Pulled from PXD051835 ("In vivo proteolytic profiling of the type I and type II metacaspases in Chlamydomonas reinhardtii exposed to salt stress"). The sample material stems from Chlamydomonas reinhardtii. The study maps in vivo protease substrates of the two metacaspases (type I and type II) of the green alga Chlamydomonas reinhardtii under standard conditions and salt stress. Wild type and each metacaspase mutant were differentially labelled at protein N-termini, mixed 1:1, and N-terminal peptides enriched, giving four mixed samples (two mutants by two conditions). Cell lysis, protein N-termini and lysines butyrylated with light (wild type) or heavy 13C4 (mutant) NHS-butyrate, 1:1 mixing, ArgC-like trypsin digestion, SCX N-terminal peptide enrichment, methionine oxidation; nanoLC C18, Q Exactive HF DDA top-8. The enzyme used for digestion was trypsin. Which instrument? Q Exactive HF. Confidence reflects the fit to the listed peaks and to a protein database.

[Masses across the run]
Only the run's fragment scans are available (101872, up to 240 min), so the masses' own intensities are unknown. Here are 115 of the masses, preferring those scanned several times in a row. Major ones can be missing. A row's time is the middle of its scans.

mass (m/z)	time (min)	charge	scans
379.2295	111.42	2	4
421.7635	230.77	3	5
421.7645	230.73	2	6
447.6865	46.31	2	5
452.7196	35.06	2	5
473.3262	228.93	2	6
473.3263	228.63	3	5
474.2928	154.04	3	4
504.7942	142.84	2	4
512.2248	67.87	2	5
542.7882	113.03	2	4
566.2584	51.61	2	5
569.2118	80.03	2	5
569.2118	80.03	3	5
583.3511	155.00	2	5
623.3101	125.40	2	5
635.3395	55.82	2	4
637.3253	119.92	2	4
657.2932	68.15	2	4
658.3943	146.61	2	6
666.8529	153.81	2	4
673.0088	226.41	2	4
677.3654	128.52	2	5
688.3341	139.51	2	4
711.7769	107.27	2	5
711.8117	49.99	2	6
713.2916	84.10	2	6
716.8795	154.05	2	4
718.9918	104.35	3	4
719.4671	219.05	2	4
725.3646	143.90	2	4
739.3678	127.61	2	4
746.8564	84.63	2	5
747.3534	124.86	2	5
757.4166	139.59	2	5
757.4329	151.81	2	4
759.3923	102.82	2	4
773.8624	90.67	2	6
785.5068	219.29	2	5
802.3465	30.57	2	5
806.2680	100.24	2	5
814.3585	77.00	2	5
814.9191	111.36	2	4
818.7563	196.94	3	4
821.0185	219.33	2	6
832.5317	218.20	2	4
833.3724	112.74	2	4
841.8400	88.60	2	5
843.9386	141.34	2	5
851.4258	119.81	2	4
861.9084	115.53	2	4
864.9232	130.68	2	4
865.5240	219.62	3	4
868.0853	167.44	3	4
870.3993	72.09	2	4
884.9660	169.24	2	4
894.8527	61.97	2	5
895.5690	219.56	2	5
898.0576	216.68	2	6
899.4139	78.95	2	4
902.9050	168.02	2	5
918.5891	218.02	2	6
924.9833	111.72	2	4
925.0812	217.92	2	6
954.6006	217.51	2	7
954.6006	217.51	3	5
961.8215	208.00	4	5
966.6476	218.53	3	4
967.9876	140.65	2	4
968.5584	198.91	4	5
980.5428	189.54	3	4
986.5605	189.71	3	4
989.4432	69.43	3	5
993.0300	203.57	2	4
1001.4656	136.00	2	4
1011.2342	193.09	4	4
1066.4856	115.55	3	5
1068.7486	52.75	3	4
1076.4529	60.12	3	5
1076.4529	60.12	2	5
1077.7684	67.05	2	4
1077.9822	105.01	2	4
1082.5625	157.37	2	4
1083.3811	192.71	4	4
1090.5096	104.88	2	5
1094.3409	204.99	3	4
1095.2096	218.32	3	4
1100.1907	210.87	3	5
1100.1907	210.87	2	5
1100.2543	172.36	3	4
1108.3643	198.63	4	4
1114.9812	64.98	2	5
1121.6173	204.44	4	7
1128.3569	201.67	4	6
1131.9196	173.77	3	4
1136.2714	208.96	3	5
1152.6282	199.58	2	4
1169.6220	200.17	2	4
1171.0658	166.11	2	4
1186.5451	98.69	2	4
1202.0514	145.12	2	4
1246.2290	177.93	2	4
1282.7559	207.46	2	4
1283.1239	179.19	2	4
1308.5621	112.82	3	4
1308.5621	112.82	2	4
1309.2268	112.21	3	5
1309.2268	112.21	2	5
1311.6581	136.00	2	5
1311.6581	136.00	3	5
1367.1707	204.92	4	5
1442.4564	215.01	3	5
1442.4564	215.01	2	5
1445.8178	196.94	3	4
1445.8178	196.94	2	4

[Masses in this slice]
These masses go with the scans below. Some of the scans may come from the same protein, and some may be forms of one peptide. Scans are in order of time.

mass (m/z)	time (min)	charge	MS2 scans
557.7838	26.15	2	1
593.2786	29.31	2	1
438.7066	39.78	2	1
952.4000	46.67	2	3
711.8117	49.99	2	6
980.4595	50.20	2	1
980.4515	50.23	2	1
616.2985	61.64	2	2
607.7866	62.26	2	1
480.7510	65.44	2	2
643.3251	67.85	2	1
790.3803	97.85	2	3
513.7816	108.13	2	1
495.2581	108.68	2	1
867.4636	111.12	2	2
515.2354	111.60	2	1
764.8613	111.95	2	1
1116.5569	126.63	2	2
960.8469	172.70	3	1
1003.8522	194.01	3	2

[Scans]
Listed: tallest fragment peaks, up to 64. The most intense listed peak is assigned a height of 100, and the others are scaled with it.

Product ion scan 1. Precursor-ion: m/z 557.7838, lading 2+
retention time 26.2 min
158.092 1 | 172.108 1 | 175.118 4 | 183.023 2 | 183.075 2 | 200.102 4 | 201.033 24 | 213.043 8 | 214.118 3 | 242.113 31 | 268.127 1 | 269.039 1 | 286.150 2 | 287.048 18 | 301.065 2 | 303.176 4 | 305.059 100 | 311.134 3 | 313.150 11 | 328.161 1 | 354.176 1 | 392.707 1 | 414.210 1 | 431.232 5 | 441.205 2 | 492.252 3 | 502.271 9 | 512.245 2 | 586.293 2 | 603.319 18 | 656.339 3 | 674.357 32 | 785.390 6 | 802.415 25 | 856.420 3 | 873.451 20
Assignments:
ion	m/z
y1+	175.118
y2+	303.176
y3+	431.232
y4+	502.271
y5+	603.319
y6+	674.357
y7+	802.415
y8+	873.451
b2+	242.113
b3+	313.150
b4+	441.205
b5+	512.245
y1-NH3+	158.092
y2-NH3+	286.150
y3-NH3+	414.210
y5-NH3+	586.293
y6-H2O+	656.339
y7-NH3+	785.390
y7-H2O++	392.707
y8-NH3+	856.420
y9-H2O++	492.252
a2+	214.118
internal-QA-CO	172.108
internal-QA	200.102
internal-QAQ	328.161
Candidate: (+42.01)-AQAQATAQQR [high]

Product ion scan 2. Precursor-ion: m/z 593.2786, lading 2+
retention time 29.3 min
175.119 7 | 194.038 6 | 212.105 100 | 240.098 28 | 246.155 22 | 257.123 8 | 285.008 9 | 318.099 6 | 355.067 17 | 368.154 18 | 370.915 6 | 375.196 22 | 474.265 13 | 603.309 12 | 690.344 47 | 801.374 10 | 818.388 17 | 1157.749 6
Assignments:
ion	m/z
y1+	175.119
y2+	246.155
y3+	375.196
y4+	474.265
y5+	603.309
y6+	690.344
y7+	818.388
b2+	240.098
b3+	368.154
y7-NH3+	801.374
a2+	212.105
internal-QQ	257.123
Candidate: (-17.03)-QQQQSEVEAR [high]

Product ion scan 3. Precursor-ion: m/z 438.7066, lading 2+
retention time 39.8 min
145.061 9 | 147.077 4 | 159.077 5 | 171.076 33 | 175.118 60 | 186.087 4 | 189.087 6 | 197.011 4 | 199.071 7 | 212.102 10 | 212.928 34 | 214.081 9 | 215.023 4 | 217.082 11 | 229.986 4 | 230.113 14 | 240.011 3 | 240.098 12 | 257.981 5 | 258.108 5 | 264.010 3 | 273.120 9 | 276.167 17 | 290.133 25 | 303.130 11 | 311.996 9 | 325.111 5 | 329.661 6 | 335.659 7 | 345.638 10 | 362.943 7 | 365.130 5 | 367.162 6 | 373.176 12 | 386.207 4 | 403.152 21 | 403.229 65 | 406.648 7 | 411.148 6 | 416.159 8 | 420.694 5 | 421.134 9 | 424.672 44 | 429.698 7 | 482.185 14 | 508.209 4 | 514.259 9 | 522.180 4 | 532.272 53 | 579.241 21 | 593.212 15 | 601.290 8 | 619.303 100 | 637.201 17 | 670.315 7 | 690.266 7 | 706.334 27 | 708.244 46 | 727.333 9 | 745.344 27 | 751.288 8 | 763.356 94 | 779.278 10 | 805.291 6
Assignments:
ion	m/z
y1+	175.118
y3+	403.229
y4+	532.272
y5+	619.303
y6+	706.334
y7+	763.356
b2+	171.076
b3+	258.108
y2-NH3+	273.120
y4-H2O+	514.259
y5-H2O+	601.290
y7-H2O+	745.344
y7-H2O++	373.176
b3-H2O+	240.098
a3+	230.113
precursor-H2O++	429.698
internal-GS	145.061
internal-SE-CO	189.087
internal-SE-H2O	199.071
internal-SE	217.082
Candidate: (+42.01)-AGSSELDR [high]

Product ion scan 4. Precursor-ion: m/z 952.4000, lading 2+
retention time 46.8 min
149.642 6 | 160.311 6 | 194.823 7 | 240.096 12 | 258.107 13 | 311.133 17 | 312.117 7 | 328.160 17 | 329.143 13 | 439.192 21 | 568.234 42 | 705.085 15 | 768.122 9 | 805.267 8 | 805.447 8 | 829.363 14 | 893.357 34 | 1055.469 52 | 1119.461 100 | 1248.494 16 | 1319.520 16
Assignments:
ion	m/z
y7+	893.357
y9+	1119.461
y10+	1248.494
y11+	1319.520
b3+	328.160
y7-CH4SO+	829.363
b2-NH3+	240.096
b3-NH3+	311.133
b4-NH3+	439.192
b5-NH3+	568.234
internal-QE	258.107
internal-AQE	329.143
Candidate: QQAQEAEPEPESM(+15.99)EER [fairly high]

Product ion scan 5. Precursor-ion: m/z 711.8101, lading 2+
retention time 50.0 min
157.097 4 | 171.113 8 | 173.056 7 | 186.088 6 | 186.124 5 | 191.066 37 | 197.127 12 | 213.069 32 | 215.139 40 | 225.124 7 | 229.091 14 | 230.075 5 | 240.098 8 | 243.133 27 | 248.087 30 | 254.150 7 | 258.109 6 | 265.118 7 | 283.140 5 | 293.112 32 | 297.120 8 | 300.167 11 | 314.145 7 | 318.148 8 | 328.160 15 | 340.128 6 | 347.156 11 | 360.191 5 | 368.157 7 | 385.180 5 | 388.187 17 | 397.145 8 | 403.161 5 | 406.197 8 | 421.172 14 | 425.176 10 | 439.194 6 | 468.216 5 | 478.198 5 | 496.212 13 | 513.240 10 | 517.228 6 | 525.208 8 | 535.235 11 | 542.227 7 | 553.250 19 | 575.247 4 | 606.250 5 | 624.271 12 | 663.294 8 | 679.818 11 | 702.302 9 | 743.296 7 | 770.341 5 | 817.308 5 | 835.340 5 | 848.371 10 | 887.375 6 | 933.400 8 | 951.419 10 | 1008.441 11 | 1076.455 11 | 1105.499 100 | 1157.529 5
Assignments:
ion	m/z
y2+	191.066
y3+	248.087
y4+	347.156
y7+	575.247
b2+	243.133
b3+	406.197
b4+	535.235
b5+	663.294
b7+	848.371
b10+	1076.455
y2-H2O+	173.056
y3-H2O+	230.075
y9-NH3+	743.296
b2-H2O+	225.124
b3-H2O+	388.187
b4-H2O+	517.228
b6-H2O+	702.302
b8-H2O+	887.375
b11-H2O+	1157.529
a2+	215.139
internal-GGN	229.091
internal-QGQ	314.145
internal-GGNV	328.160
internal-YEQ-H2O	403.161
internal-YEQ	421.172
Candidate: EIYEQGQGGNVGGD [high]

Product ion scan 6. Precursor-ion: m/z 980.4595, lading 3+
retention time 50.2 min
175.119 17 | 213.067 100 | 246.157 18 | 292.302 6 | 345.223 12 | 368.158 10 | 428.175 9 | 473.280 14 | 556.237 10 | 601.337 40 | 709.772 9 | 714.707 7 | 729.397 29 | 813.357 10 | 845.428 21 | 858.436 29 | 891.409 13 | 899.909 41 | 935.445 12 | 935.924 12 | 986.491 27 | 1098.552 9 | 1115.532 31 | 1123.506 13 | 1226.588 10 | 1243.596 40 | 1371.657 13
Assignments:
ion	m/z
y1+	175.119
y2+	246.157
y3+	345.223
y4+	473.280
y6+	601.337
y7+	729.397
y8+	858.436
y9+	986.491
y10+	1115.532
y11+	1243.596
y12+	1371.657
y16++	899.909
y17++	935.445
y11-NH3+	1226.588
y16-NH3++	891.409
b10-NH3+	1123.506
internal-PDSQ	428.175
internal-PDSQQ	556.237
Candidate: LNEAEQQQQAPDSQQQEQEQGAQVAR as its M+1 isotope [fairly high]

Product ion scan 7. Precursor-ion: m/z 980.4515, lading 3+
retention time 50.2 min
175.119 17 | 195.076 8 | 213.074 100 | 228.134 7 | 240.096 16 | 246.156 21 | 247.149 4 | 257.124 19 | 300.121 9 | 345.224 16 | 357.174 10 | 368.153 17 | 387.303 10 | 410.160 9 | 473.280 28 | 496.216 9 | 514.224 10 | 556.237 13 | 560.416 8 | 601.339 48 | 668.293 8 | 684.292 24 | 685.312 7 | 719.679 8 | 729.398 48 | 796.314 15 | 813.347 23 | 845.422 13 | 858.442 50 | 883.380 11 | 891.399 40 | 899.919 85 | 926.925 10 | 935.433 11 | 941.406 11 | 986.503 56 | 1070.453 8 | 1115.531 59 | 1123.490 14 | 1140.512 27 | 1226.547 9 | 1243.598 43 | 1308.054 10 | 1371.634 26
Assignments:
ion	m/z
y1+	175.119
y2+	246.156
y3+	345.224
y4+	473.280
y6+	601.339
y7+	729.398
y8+	858.442
y9+	986.503
y10+	1115.531
y11+	1243.598
y16++	899.919
y17++	935.433
b2+	228.134
b3+	357.174
b6+	685.312
b10+	1140.512
y16-NH3++	891.399
y17-NH3++	926.925
b6-NH3+	668.293
b10-NH3+	1123.490
internal-QQ	257.124
internal-PDS	300.121
internal-EQQQ	514.224
internal-PDSQQ	556.237
internal-PDSQQQ	684.292
Candidate: LNEAEQQQQAPDSQQQEQEQGAQVAR as its M+1 isotope [fairly high] or LNEAEQQQQ(+0.98)APDSQQQEQEQGAQVAR [very low]
Either deamidation, or the instrument picked a heavier isotope.

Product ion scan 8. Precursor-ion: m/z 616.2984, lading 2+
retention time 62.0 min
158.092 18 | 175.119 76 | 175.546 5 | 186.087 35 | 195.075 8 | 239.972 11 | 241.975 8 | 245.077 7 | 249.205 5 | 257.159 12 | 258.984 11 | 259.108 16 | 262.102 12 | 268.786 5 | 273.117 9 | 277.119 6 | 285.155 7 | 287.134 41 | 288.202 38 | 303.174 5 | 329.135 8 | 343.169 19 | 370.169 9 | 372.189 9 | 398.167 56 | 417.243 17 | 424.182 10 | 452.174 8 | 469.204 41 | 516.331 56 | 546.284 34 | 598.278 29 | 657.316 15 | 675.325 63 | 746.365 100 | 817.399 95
Assignments:
ion	m/z
y1+	175.119
y2+	288.202
y3+	417.243
y4+	546.284
y5+	675.325
y6+	746.365
y7+	817.399
b3+	287.134
y1-NH3+	158.092
y5-H2O+	657.316
b4-NH3+	398.167
b5-NH3+	469.204
internal-GQ	186.087
Candidate: QTGQAAEEELR [high]

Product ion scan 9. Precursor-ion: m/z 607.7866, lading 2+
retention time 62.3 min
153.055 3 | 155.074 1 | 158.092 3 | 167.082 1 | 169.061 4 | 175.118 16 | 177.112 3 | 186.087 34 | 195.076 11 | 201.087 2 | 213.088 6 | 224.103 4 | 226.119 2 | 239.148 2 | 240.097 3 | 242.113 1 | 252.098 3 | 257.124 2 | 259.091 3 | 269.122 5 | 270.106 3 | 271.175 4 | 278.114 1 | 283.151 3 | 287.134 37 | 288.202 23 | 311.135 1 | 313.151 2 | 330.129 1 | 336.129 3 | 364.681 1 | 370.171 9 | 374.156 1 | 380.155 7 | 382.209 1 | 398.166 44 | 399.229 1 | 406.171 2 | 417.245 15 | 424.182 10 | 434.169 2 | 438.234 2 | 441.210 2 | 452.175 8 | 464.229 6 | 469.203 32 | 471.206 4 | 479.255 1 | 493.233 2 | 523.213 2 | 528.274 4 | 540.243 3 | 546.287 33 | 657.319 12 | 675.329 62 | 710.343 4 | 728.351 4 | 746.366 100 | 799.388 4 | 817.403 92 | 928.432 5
Against scan 8, this peptide measures about 17.02 Da lighter. Shared peaks include scan 8's y1+, y2+, y3+, y4+, y5+, y6+ and y7+. Shifted by that mass: scan 8's b3+ to 270.106.
Assignments:
ion	m/z
y1+	175.118
y2+	288.202
y3+	417.245
y4+	546.287
y5+	675.329
y6+	746.366
y7+	817.403
b2+	213.088
b3+	270.106
b4+	398.166
b5+	469.203
b6+	540.243
y1-NH3+	158.092
y2-NH3+	271.175
y4-H2O+	528.274
y5-H2O+	657.319
y6-H2O+	728.351
y6-H2O++	364.681
y7-H2O+	799.388
y8-NH3+	928.432
y8-H2O++	464.229
y9-NH3++	493.233
b2-H2O+	195.076
b3-H2O+	252.098
b4-H2O+	380.155
b5-NH3+	452.175
b6-NH3+	523.213
a3+	242.113
a4+	370.171
a5+	441.210
internal-GQ	186.087
internal-AE	201.087
internal-GQA	257.124
internal-EE	259.091
internal-TGQ-H2O	269.122
internal-TGQ	287.134
internal-AEE	330.129
Candidate: (-17.03)-QTGQAAEEELR [high]

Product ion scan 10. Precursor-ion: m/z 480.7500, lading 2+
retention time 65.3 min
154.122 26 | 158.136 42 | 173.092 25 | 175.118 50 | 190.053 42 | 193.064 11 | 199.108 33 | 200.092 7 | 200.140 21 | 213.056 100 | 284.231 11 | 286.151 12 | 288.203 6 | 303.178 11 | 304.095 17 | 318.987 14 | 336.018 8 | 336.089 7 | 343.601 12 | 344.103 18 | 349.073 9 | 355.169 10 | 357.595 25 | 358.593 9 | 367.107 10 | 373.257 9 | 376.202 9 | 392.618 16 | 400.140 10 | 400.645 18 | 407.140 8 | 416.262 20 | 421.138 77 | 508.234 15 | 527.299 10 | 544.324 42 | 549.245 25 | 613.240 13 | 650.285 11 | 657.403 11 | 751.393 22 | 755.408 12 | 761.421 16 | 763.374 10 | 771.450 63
Assignments:
ion	m/z
y1+	175.118
y2+	303.178
y3+	416.262
y4+	544.324
y5+	657.403
y6+	771.450
b1+	190.053
b2+	304.095
y2-NH3+	286.151
y4-NH3+	527.299
Candidate: (+42.01)-M(+15.99)NIQLQR [high]

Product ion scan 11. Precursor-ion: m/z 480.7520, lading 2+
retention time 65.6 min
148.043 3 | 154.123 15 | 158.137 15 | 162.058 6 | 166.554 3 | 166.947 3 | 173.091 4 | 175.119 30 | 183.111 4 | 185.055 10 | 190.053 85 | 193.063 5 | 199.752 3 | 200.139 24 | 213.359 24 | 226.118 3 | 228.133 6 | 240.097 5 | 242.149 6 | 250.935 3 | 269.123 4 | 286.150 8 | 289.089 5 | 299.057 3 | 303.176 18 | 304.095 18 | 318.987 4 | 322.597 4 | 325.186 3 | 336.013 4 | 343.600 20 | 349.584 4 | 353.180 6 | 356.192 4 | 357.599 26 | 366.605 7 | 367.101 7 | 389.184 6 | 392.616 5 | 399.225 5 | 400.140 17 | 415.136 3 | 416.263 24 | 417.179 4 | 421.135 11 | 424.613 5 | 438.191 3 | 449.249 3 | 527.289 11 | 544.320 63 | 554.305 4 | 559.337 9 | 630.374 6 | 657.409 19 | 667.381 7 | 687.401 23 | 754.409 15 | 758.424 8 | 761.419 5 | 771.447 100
The same precursor as scan 10 and at about the same time. Shared peaks include that scan's b1+, b2+, y1+, y2+, y3+, y4+, y5+ and y6+.
Assignments:
ion	m/z
y1+	175.119
y2+	303.176
y3+	416.263
y4+	544.320
y5+	657.409
y6+	771.447
b1+	190.053
b2+	304.095
b3+	417.179
y2-NH3+	286.150
y4-NH3+	527.289
b2-CH4SO+	240.097
b3-CH4SO+	353.180
a1+	162.058
a3+	389.184
internal-NI-CO	200.139
internal-NI	228.133
internal-IQ	242.149
internal-NIQ	356.192
Candidate: (+42.01)-M(+15.99)NIQLQR [fairly high]

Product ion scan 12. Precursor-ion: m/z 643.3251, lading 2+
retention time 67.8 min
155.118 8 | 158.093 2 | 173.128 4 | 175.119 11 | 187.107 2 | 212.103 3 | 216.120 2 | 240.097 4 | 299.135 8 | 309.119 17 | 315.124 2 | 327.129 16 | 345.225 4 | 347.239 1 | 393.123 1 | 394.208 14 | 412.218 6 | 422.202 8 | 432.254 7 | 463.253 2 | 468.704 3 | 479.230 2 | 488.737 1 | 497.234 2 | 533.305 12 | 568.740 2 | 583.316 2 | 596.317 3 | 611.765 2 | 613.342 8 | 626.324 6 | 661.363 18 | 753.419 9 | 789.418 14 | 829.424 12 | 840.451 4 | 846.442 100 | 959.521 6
Assignments:
ion	m/z
y1+	175.119
y3+	345.225
y4+	432.254
y5+	533.305
y6+	661.363
y7+	789.418
y8+	846.442
y9+	959.521
b3+	240.097
b4+	327.129
b6+	497.234
y1-NH3+	158.093
y8-NH3+	829.424
b4-H2O+	309.119
b5-H2O+	422.202
b6-H2O+	479.230
a3+	212.103
a4+	299.135
Candidate: (-17.03)-QGASIGQQTSGIR [high]

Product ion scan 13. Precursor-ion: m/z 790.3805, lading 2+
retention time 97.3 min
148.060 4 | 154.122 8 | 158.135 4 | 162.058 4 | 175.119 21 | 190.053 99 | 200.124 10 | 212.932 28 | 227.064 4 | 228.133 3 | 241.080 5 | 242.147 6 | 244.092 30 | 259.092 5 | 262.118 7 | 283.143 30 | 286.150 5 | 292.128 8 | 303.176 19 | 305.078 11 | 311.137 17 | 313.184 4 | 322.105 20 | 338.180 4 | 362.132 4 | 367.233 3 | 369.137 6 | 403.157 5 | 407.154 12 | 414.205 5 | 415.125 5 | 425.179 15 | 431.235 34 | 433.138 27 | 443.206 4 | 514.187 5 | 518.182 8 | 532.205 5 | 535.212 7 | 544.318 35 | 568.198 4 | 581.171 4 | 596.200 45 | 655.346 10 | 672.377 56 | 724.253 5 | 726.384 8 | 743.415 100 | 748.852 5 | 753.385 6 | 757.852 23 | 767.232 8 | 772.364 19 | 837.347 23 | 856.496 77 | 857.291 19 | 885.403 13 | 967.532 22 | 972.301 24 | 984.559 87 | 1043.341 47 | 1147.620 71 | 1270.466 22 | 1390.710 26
Assignments:
ion	m/z
y1+	175.119
y2+	303.176
y3+	431.235
y4+	544.318
y5+	672.377
y6+	743.415
y7+	856.496
y8+	984.559
y9+	1147.620
y11+	1390.710
b1+	190.053
b2+	305.078
b3+	433.138
b4+	596.200
b5+	724.253
b6+	837.347
y2-NH3+	286.150
y3-NH3+	414.205
y5-NH3+	655.346
y6-NH3+	726.384
y8-NH3+	967.532
b2-CH4SO+	241.080
b3-CH4SO+	369.137
b3-H2O+	415.125
b4-CH4SO+	532.205
a1+	162.058
internal-QL	242.147
internal-DQ	244.092
internal-QY	292.128
internal-QLA	313.184
internal-DQY	407.154
internal-DQYQ	535.212
Candidate: (+42.01)-M(+15.99)DQYQLAQLQQR [high]

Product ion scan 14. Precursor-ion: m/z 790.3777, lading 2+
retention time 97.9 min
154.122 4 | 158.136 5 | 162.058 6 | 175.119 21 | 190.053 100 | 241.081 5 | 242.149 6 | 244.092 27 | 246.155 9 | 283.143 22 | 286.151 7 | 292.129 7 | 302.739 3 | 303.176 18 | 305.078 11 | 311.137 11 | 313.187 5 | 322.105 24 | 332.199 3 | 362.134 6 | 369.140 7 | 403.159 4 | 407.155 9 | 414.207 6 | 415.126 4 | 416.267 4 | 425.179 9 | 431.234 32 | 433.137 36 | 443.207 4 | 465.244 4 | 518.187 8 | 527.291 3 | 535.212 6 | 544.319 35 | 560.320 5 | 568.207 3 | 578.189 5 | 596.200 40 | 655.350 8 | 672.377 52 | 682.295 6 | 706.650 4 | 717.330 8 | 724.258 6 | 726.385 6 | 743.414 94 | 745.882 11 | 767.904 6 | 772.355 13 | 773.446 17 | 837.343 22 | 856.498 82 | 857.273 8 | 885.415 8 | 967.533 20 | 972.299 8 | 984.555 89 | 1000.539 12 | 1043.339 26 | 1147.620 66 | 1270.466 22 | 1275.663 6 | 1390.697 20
Same precursor as scan 13. The peaks in common include scan 13's y3+, y4+, y5+, y6+, y7+, y8+, y9+ and y11+.
Assignments:
ion	m/z
y1+	175.119
y2+	303.176
y3+	431.234
y4+	544.319
y5+	672.377
y6+	743.414
y7+	856.498
y8+	984.555
y9+	1147.620
y11+	1390.697
b1+	190.053
b2+	305.078
b3+	433.137
b4+	596.200
b5+	724.258
b6+	837.343
y2-NH3+	286.151
y3-NH3+	414.207
y4-NH3+	527.291
y5-NH3+	655.350
y6-NH3+	726.385
y8-NH3+	967.533
b2-CH4SO+	241.081
b3-CH4SO+	369.140
b3-H2O+	415.126
b4-H2O+	578.189
a1+	162.058
a4+	568.207
internal-QL	242.149
internal-DQ	244.092
internal-QY	292.129
internal-QLA	313.187
internal-DQY	407.155
internal-DQYQ	535.212
Candidate: (+42.01)-M(+15.99)DQYQLAQLQQR [high]

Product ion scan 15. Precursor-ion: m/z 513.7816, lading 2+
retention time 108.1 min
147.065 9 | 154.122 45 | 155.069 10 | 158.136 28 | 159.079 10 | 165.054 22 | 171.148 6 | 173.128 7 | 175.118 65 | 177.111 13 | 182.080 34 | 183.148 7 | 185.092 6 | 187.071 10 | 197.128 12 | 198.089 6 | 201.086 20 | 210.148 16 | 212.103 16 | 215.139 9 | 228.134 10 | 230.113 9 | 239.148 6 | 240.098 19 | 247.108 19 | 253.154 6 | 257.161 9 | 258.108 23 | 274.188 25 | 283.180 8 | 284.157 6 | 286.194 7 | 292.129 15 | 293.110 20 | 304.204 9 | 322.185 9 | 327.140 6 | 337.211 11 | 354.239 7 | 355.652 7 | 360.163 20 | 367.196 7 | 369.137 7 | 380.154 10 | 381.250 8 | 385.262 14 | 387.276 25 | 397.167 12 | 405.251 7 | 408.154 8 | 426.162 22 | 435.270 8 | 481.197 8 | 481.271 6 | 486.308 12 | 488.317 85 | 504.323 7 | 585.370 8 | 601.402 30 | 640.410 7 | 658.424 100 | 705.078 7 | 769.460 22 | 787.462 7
Assignments:
ion	m/z
y1+	175.118
y2+	274.188
y3+	387.276
y4+	488.317
y5+	601.402
y6+	658.424
y7+	787.462
b3+	240.098
b4+	369.137
b5+	426.162
y2-NH3+	257.161
y6-H2O+	640.410
y7-H2O+	769.460
b5-H2O+	408.154
a3+	212.103
internal-EG	187.071
internal-LT-H2O	197.128
internal-AE	201.086
internal-LT	215.139
internal-GAE	258.108
Candidate: (-17.03)-QGAEGLTLVR [high]

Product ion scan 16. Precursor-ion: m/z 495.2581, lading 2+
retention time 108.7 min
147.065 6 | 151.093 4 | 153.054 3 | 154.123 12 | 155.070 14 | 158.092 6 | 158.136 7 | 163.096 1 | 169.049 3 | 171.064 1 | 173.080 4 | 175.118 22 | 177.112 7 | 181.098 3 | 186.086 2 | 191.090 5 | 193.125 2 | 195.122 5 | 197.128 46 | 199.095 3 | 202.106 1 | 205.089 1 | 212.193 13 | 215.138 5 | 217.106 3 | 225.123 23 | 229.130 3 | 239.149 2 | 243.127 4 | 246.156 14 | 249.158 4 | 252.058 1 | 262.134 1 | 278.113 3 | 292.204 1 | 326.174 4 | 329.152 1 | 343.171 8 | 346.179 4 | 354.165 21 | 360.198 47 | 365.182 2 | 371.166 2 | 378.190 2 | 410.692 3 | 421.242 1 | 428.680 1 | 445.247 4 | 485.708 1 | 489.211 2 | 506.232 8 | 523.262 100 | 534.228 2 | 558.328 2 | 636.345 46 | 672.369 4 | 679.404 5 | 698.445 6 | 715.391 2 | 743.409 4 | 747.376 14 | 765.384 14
Assignments:
ion	m/z
y1+	175.118
y2+	246.156
y3+	360.198
y4+	523.262
y4++	262.134
y5+	636.345
y6+	765.384
b2+	225.123
b3+	354.165
y1-NH3+	158.092
y2-NH3+	229.130
y3-NH3+	343.171
y4-NH3+	506.232
y6-H2O+	747.376
a2+	197.128
internal-NA	186.086
internal-YN	278.113
Candidate: (-17.03)-QLELYNAR [high]

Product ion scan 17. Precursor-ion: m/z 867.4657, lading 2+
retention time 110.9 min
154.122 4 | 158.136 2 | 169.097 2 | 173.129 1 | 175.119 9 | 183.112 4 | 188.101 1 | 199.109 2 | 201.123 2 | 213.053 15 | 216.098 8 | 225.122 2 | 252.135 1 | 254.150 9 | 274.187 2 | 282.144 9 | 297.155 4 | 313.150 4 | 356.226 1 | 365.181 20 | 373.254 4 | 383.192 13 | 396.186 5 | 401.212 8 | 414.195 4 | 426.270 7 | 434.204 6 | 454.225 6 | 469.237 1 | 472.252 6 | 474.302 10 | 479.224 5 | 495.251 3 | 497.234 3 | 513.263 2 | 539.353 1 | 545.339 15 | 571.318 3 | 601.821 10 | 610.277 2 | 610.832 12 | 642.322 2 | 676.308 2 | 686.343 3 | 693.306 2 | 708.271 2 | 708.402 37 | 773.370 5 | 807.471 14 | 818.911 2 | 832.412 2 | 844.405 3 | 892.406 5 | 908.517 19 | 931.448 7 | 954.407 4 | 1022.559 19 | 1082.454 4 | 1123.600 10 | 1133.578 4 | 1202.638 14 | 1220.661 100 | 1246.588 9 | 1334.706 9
Assignments:
ion	m/z
y1+	175.119
y2+	373.254
y3+	474.302
y4+	545.339
y5+	708.402
y6+	807.471
y7+	908.517
y8+	1022.559
y9+	1123.600
y10+	1220.661
y10++	610.832
y11+	1334.706
y2-NH3+	356.226
b3-NH3+	282.144
b4-NH3+	383.192
b5-NH3+	497.234
internal-VT-CO	173.129
internal-VT-H2O	183.112
internal-TN-CO	188.101
internal-PT	199.109
internal-VT	201.123
internal-TN	216.098
internal-TNP	313.150
internal-TNPT	414.195
internal-PTNTV	513.263
Candidate: QAVTNPTNTVYATK(+70.04)R [fairly high]

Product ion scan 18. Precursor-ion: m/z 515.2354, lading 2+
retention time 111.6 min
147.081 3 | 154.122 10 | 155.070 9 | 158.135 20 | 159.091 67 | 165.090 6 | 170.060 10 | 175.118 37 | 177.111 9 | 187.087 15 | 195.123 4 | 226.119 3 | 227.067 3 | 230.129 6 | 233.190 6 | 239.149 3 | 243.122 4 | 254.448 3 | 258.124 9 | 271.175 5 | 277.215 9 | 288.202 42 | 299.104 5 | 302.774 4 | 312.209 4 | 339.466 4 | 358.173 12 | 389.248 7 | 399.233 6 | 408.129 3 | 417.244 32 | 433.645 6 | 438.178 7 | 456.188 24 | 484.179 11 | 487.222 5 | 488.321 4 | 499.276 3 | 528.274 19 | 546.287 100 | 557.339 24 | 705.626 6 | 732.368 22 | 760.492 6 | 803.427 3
Assignments:
ion	m/z
y1+	175.118
y2+	288.202
y3+	417.244
y4+	546.287
y5+	732.368
b2+	227.067
b4+	484.179
y2-NH3+	271.175
y3-H2O+	399.233
y4-H2O+	528.274
y5-NH3++	358.173
a4+	456.188
internal-AW-CO	230.129
internal-AW	258.124
W immonium	159.091
Candidate: (-17.03)-QDAWEELR [high]

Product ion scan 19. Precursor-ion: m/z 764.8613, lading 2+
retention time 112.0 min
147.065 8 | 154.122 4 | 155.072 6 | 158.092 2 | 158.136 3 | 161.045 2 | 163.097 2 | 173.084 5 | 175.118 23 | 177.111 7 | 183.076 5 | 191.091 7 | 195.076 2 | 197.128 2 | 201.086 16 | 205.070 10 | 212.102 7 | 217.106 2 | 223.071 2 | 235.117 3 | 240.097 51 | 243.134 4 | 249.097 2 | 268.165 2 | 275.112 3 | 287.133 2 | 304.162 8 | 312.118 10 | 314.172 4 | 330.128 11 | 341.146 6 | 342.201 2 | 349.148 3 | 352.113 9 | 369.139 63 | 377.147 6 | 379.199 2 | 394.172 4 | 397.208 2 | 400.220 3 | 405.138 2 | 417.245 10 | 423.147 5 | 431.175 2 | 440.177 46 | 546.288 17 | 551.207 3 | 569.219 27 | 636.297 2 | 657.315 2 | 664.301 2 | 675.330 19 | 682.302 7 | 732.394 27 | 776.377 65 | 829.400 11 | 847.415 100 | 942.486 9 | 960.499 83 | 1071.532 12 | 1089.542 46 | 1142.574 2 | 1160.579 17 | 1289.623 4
Assignments:
ion	m/z
y1+	175.118
y2+	304.162
y3+	417.245
y4+	546.288
y5+	675.330
y6+	776.377
y7+	847.415
y8+	960.499
y9+	1089.542
y10+	1160.579
y11+	1289.623
b2+	240.097
b3+	369.139
b4+	440.177
b5+	569.219
b6+	682.302
y1-NH3+	158.092
y2-NH3+	287.133
y3-NH3+	400.220
y5-H2O+	657.315
y7-H2O+	829.400
y8-H2O+	942.486
y9-H2O+	1071.532
y10-H2O+	1142.574
b2-NH3+	223.071
b3-NH3+	352.113
b4-NH3+	423.147
b5-H2O+	551.207
a2+	212.102
a3+	341.146
internal-EA-H2O	183.076
internal-EA	201.086
internal-EL	243.134
internal-EAE-H2O	312.118
internal-AEL	314.172
internal-EAE	330.128
internal-ATEE	431.175
Candidate: (-17.03)-QQEAELATEELER [high]

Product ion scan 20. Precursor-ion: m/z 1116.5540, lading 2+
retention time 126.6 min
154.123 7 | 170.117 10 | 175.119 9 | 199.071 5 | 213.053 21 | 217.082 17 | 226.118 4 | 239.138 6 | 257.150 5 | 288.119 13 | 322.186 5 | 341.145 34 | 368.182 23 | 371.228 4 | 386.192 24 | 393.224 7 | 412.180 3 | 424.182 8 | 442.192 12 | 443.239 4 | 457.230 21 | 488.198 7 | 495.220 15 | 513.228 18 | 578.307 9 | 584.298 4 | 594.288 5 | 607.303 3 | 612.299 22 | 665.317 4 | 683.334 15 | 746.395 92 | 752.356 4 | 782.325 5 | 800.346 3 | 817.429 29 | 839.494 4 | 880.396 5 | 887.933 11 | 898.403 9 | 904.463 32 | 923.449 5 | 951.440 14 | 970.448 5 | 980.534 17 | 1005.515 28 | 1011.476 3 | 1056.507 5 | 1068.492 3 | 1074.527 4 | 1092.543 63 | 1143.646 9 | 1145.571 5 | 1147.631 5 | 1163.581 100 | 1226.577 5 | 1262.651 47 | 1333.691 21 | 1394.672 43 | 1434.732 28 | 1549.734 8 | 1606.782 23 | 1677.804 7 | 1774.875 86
Assignments:
ion	m/z
y1+	175.119
y2+	322.186
y3+	393.224
y5+	578.307
y7+	746.395
y8+	817.429
y9+	904.463
y10+	1005.515
y11+	1092.543
y12+	1163.581
y13+	1262.651
y14+	1333.691
y15+	1434.732
y17+	1606.782
y18+	1677.804
y19+	1774.875
y19++	887.933
y20++	923.449
b8+	683.334
b11+	970.448
y11-H2O+	1074.527
y12-H2O+	1145.571
b8-H2O+	665.317
internal-SE-H2O	199.071
internal-SE	217.082
internal-PAG	226.118
internal-SEA	288.119
internal-PAGD	341.145
internal-PAGDT	442.192
internal-PAGDTA	513.228
Candidate: AVSEAPAGDTAVASTSAPAGQAFR [high]

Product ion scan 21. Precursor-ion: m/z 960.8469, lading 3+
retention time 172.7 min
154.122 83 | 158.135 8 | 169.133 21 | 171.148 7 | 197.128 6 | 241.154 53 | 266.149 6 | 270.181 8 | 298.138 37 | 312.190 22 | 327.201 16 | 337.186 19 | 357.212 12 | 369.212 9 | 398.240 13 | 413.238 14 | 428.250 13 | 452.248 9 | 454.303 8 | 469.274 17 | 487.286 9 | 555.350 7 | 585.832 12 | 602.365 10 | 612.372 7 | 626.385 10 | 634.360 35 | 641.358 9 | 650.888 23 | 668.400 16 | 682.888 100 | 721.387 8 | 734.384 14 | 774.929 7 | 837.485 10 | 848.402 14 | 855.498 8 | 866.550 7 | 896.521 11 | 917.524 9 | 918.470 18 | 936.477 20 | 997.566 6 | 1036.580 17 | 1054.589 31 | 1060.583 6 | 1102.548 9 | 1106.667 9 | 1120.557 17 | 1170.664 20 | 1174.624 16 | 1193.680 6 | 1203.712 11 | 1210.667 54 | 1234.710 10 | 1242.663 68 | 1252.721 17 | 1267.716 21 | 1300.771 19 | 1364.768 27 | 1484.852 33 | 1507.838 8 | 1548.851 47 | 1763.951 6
Assignments:
ion	m/z
y9+	917.524
y12+	1170.664
y12++	585.832
y13+	1267.716
y13++	634.360
y14+	1364.768
y14++	682.888
y16+	1548.851
y16++	774.929
y19+	1763.951
y27++	1242.663
b3+	298.138
y12-CH4SO+	1106.667
y13-CH4SO+	1203.712
y13-CH4SO++	602.365
y14-CH4SO+	1300.771
y14-CH4SO++	650.888
y16-CH4SO+	1484.852
y27-CH4SO++	1210.667
internal-PPA	266.149
internal-PPAA	337.186
Candidate: (+42.01)-SAPVPPAAPTSVGSAPSPPPGVGALM(+15.99)LIAGR [fairly high]

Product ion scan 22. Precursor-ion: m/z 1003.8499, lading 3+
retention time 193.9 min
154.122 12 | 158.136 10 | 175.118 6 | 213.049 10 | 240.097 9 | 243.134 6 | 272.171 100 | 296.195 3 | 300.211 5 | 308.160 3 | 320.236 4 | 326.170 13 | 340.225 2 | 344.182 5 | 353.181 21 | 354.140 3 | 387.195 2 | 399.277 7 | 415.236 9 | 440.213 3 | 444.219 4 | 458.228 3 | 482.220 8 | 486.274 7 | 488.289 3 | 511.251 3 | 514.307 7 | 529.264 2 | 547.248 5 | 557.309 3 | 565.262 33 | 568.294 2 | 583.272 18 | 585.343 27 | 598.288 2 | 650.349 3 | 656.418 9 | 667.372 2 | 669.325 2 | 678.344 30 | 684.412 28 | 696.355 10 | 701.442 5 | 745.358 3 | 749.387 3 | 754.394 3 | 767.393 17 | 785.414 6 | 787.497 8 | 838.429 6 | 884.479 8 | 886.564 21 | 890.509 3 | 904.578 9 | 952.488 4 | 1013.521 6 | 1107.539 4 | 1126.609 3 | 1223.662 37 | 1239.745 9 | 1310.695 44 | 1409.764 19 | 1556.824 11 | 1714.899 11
Assignments:
ion	m/z
y1+	175.118
y2+	272.171
y3+	387.195
y4+	444.219
y7+	785.414
y8+	884.479
y9+	1013.521
y10+	1126.609
y11+	1223.662
y12+	1310.695
y13+	1409.764
y14+	1556.824
y16+	1714.899
b2+	240.097
b3+	353.181
b4+	482.220
b5+	583.272
b6+	696.355
b7+	767.393
b8+	838.429
b5-H2O+	565.262
b6-H2O+	678.344
b7-H2O+	749.387
b11-H2O+	1107.539
internal-LE	243.134
internal-LET-H2O	326.170
internal-LET	344.182
internal-PLEVE	568.294
Candidate: (-17.03)-QQLETLAAGTEVAGTFVSPLEVEVLGDPR [high]

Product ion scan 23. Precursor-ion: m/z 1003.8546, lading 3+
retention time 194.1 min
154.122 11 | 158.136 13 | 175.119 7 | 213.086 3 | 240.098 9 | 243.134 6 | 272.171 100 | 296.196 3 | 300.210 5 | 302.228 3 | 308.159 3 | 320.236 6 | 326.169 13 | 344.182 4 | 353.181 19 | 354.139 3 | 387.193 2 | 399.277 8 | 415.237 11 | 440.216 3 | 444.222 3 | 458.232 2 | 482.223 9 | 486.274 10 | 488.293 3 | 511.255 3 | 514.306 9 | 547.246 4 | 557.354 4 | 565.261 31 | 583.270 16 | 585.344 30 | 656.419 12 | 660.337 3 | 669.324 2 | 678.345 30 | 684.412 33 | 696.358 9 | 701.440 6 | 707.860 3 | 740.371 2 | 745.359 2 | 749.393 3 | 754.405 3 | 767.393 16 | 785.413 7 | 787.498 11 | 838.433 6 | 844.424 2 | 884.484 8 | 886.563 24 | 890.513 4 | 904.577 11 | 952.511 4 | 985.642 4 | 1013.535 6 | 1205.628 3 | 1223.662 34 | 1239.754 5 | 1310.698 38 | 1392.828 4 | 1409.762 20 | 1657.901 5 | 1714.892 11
Same precursor as scan 22 and at about the same time. Shared peaks include that scan's y4+, y7+, y8+, y9+, y11+, y12+, y13+ and y16+.
Assignments:
ion	m/z
y1+	175.119
y2+	272.171
y3+	387.193
y4+	444.222
y7+	785.413
y8+	884.484
y9+	1013.535
y11+	1223.662
y12+	1310.698
y13+	1409.762
y15+	1657.901
y16+	1714.892
b2+	240.098
b3+	353.181
b4+	482.223
b5+	583.270
b6+	696.358
b7+	767.393
b8+	838.433
y24-NH3++	1205.628
b5-H2O+	565.261
b6-H2O+	678.345
b7-H2O+	749.393
internal-DP	213.086
internal-LE	243.134
internal-LET-H2O	326.169
internal-LET	344.182
Candidate: (-17.03)-QQLETLAAGTEVAGTFVSPLEVEVLGDPR [high]

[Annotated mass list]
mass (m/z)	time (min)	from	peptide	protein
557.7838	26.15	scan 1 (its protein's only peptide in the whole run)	(+42.01)-AQAQATAQQR	Long-chain-fatty-acid--CoA ligase (A0A2K3D2U0) (rests on one peptide)
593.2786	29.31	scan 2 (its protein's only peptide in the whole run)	(-17.03)-QQQQSEVEAR	Uncharacterized protein (A0A2K3CYS5) (rests on one peptide)
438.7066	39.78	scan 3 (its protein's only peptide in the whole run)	(+42.01)-AGSSELDR	Serine/threonine-protein phosphatase (A8JDN1) (rests on one peptide)
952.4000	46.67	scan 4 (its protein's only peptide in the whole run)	QQAQEAEPEPESM(+15.99)EER	Uncharacterized protein (A0A2K3CZI3) (rests on one peptide)
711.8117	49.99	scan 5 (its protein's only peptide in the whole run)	EIYEQGQGGNVGGD	Uncharacterized protein (A0A2K3DKP4) (rests on one peptide)
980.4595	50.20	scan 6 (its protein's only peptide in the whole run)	LNEAEQQQQAPDSQQQEQEQGAQVAR as its M+1 isotope	5'-nucleotidase (A0A2K3DXP5) (rests on one peptide)
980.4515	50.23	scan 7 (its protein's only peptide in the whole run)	LNEAEQQQQAPDSQQQEQEQGAQVAR as its M+1 isotope	5'-nucleotidase (A0A2K3DXP5) (rests on one peptide)
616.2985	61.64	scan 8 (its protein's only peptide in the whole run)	QTGQAAEEELR	Cwf15/Cwc15 cell cycle control protein (A0A2K3CN43) (rests on one peptide)
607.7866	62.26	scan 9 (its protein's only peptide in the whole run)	(-17.03)-QTGQAAEEELR	Cwf15/Cwc15 cell cycle control protein (A0A2K3CN43) (rests on one peptide)
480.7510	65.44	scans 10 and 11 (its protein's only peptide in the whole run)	(+42.01)-M(+15.99)NIQLQR	Protein kinase domain-containing protein (A0A2K3DTW3) (rests on one peptide)
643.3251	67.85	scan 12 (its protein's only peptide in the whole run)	(-17.03)-QGASIGQQTSGIR	Brix domain-containing protein (A0A2K3DU33) (rests on one peptide)
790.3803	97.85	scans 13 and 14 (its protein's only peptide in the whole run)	(+42.01)-M(+15.99)DQYQLAQLQQR	C3H1-type domain-containing protein (A0A2K3DQK7) (rests on one peptide)
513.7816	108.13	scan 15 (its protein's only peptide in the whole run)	(-17.03)-QGAEGLTLVR	Uncharacterized protein (A0A2K3DGZ2) (rests on one peptide)
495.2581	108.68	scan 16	(-17.03)-QLELYNAR	Uncharacterized protein (A8IGZ3)
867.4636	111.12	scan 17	QAVTNPTNTVYATK(+70.04)R	Uncharacterized protein (A0A2K3DDD4)
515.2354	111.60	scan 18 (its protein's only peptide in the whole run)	(-17.03)-QDAWEELR	30S ribosomal protein 3, chloroplastic (A8I8A3) (rests on one peptide)
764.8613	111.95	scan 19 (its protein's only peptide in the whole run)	(-17.03)-QQEAELATEELER	CASP C-terminal domain-containing protein (A0A2K3DUF8) (rests on one peptide)
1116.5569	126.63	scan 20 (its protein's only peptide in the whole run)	AVSEAPAGDTAVASTSAPAGQAFR	Uncharacterized protein (A0A2K3E312) (rests on one peptide)
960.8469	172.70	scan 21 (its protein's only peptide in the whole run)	(+42.01)-SAPVPPAAPTSVGSAPSPPPGVGALM(+15.99)LIAGR	PRA1 family protein (A0A2K3E5J8) (rests on one peptide)
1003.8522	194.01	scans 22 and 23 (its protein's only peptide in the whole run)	(-17.03)-QQLETLAAGTEVAGTFVSPLEVEVLGDPR	RNA-binding S4 domain-containing protein (A0A2K3E1S1) (rests on one peptide)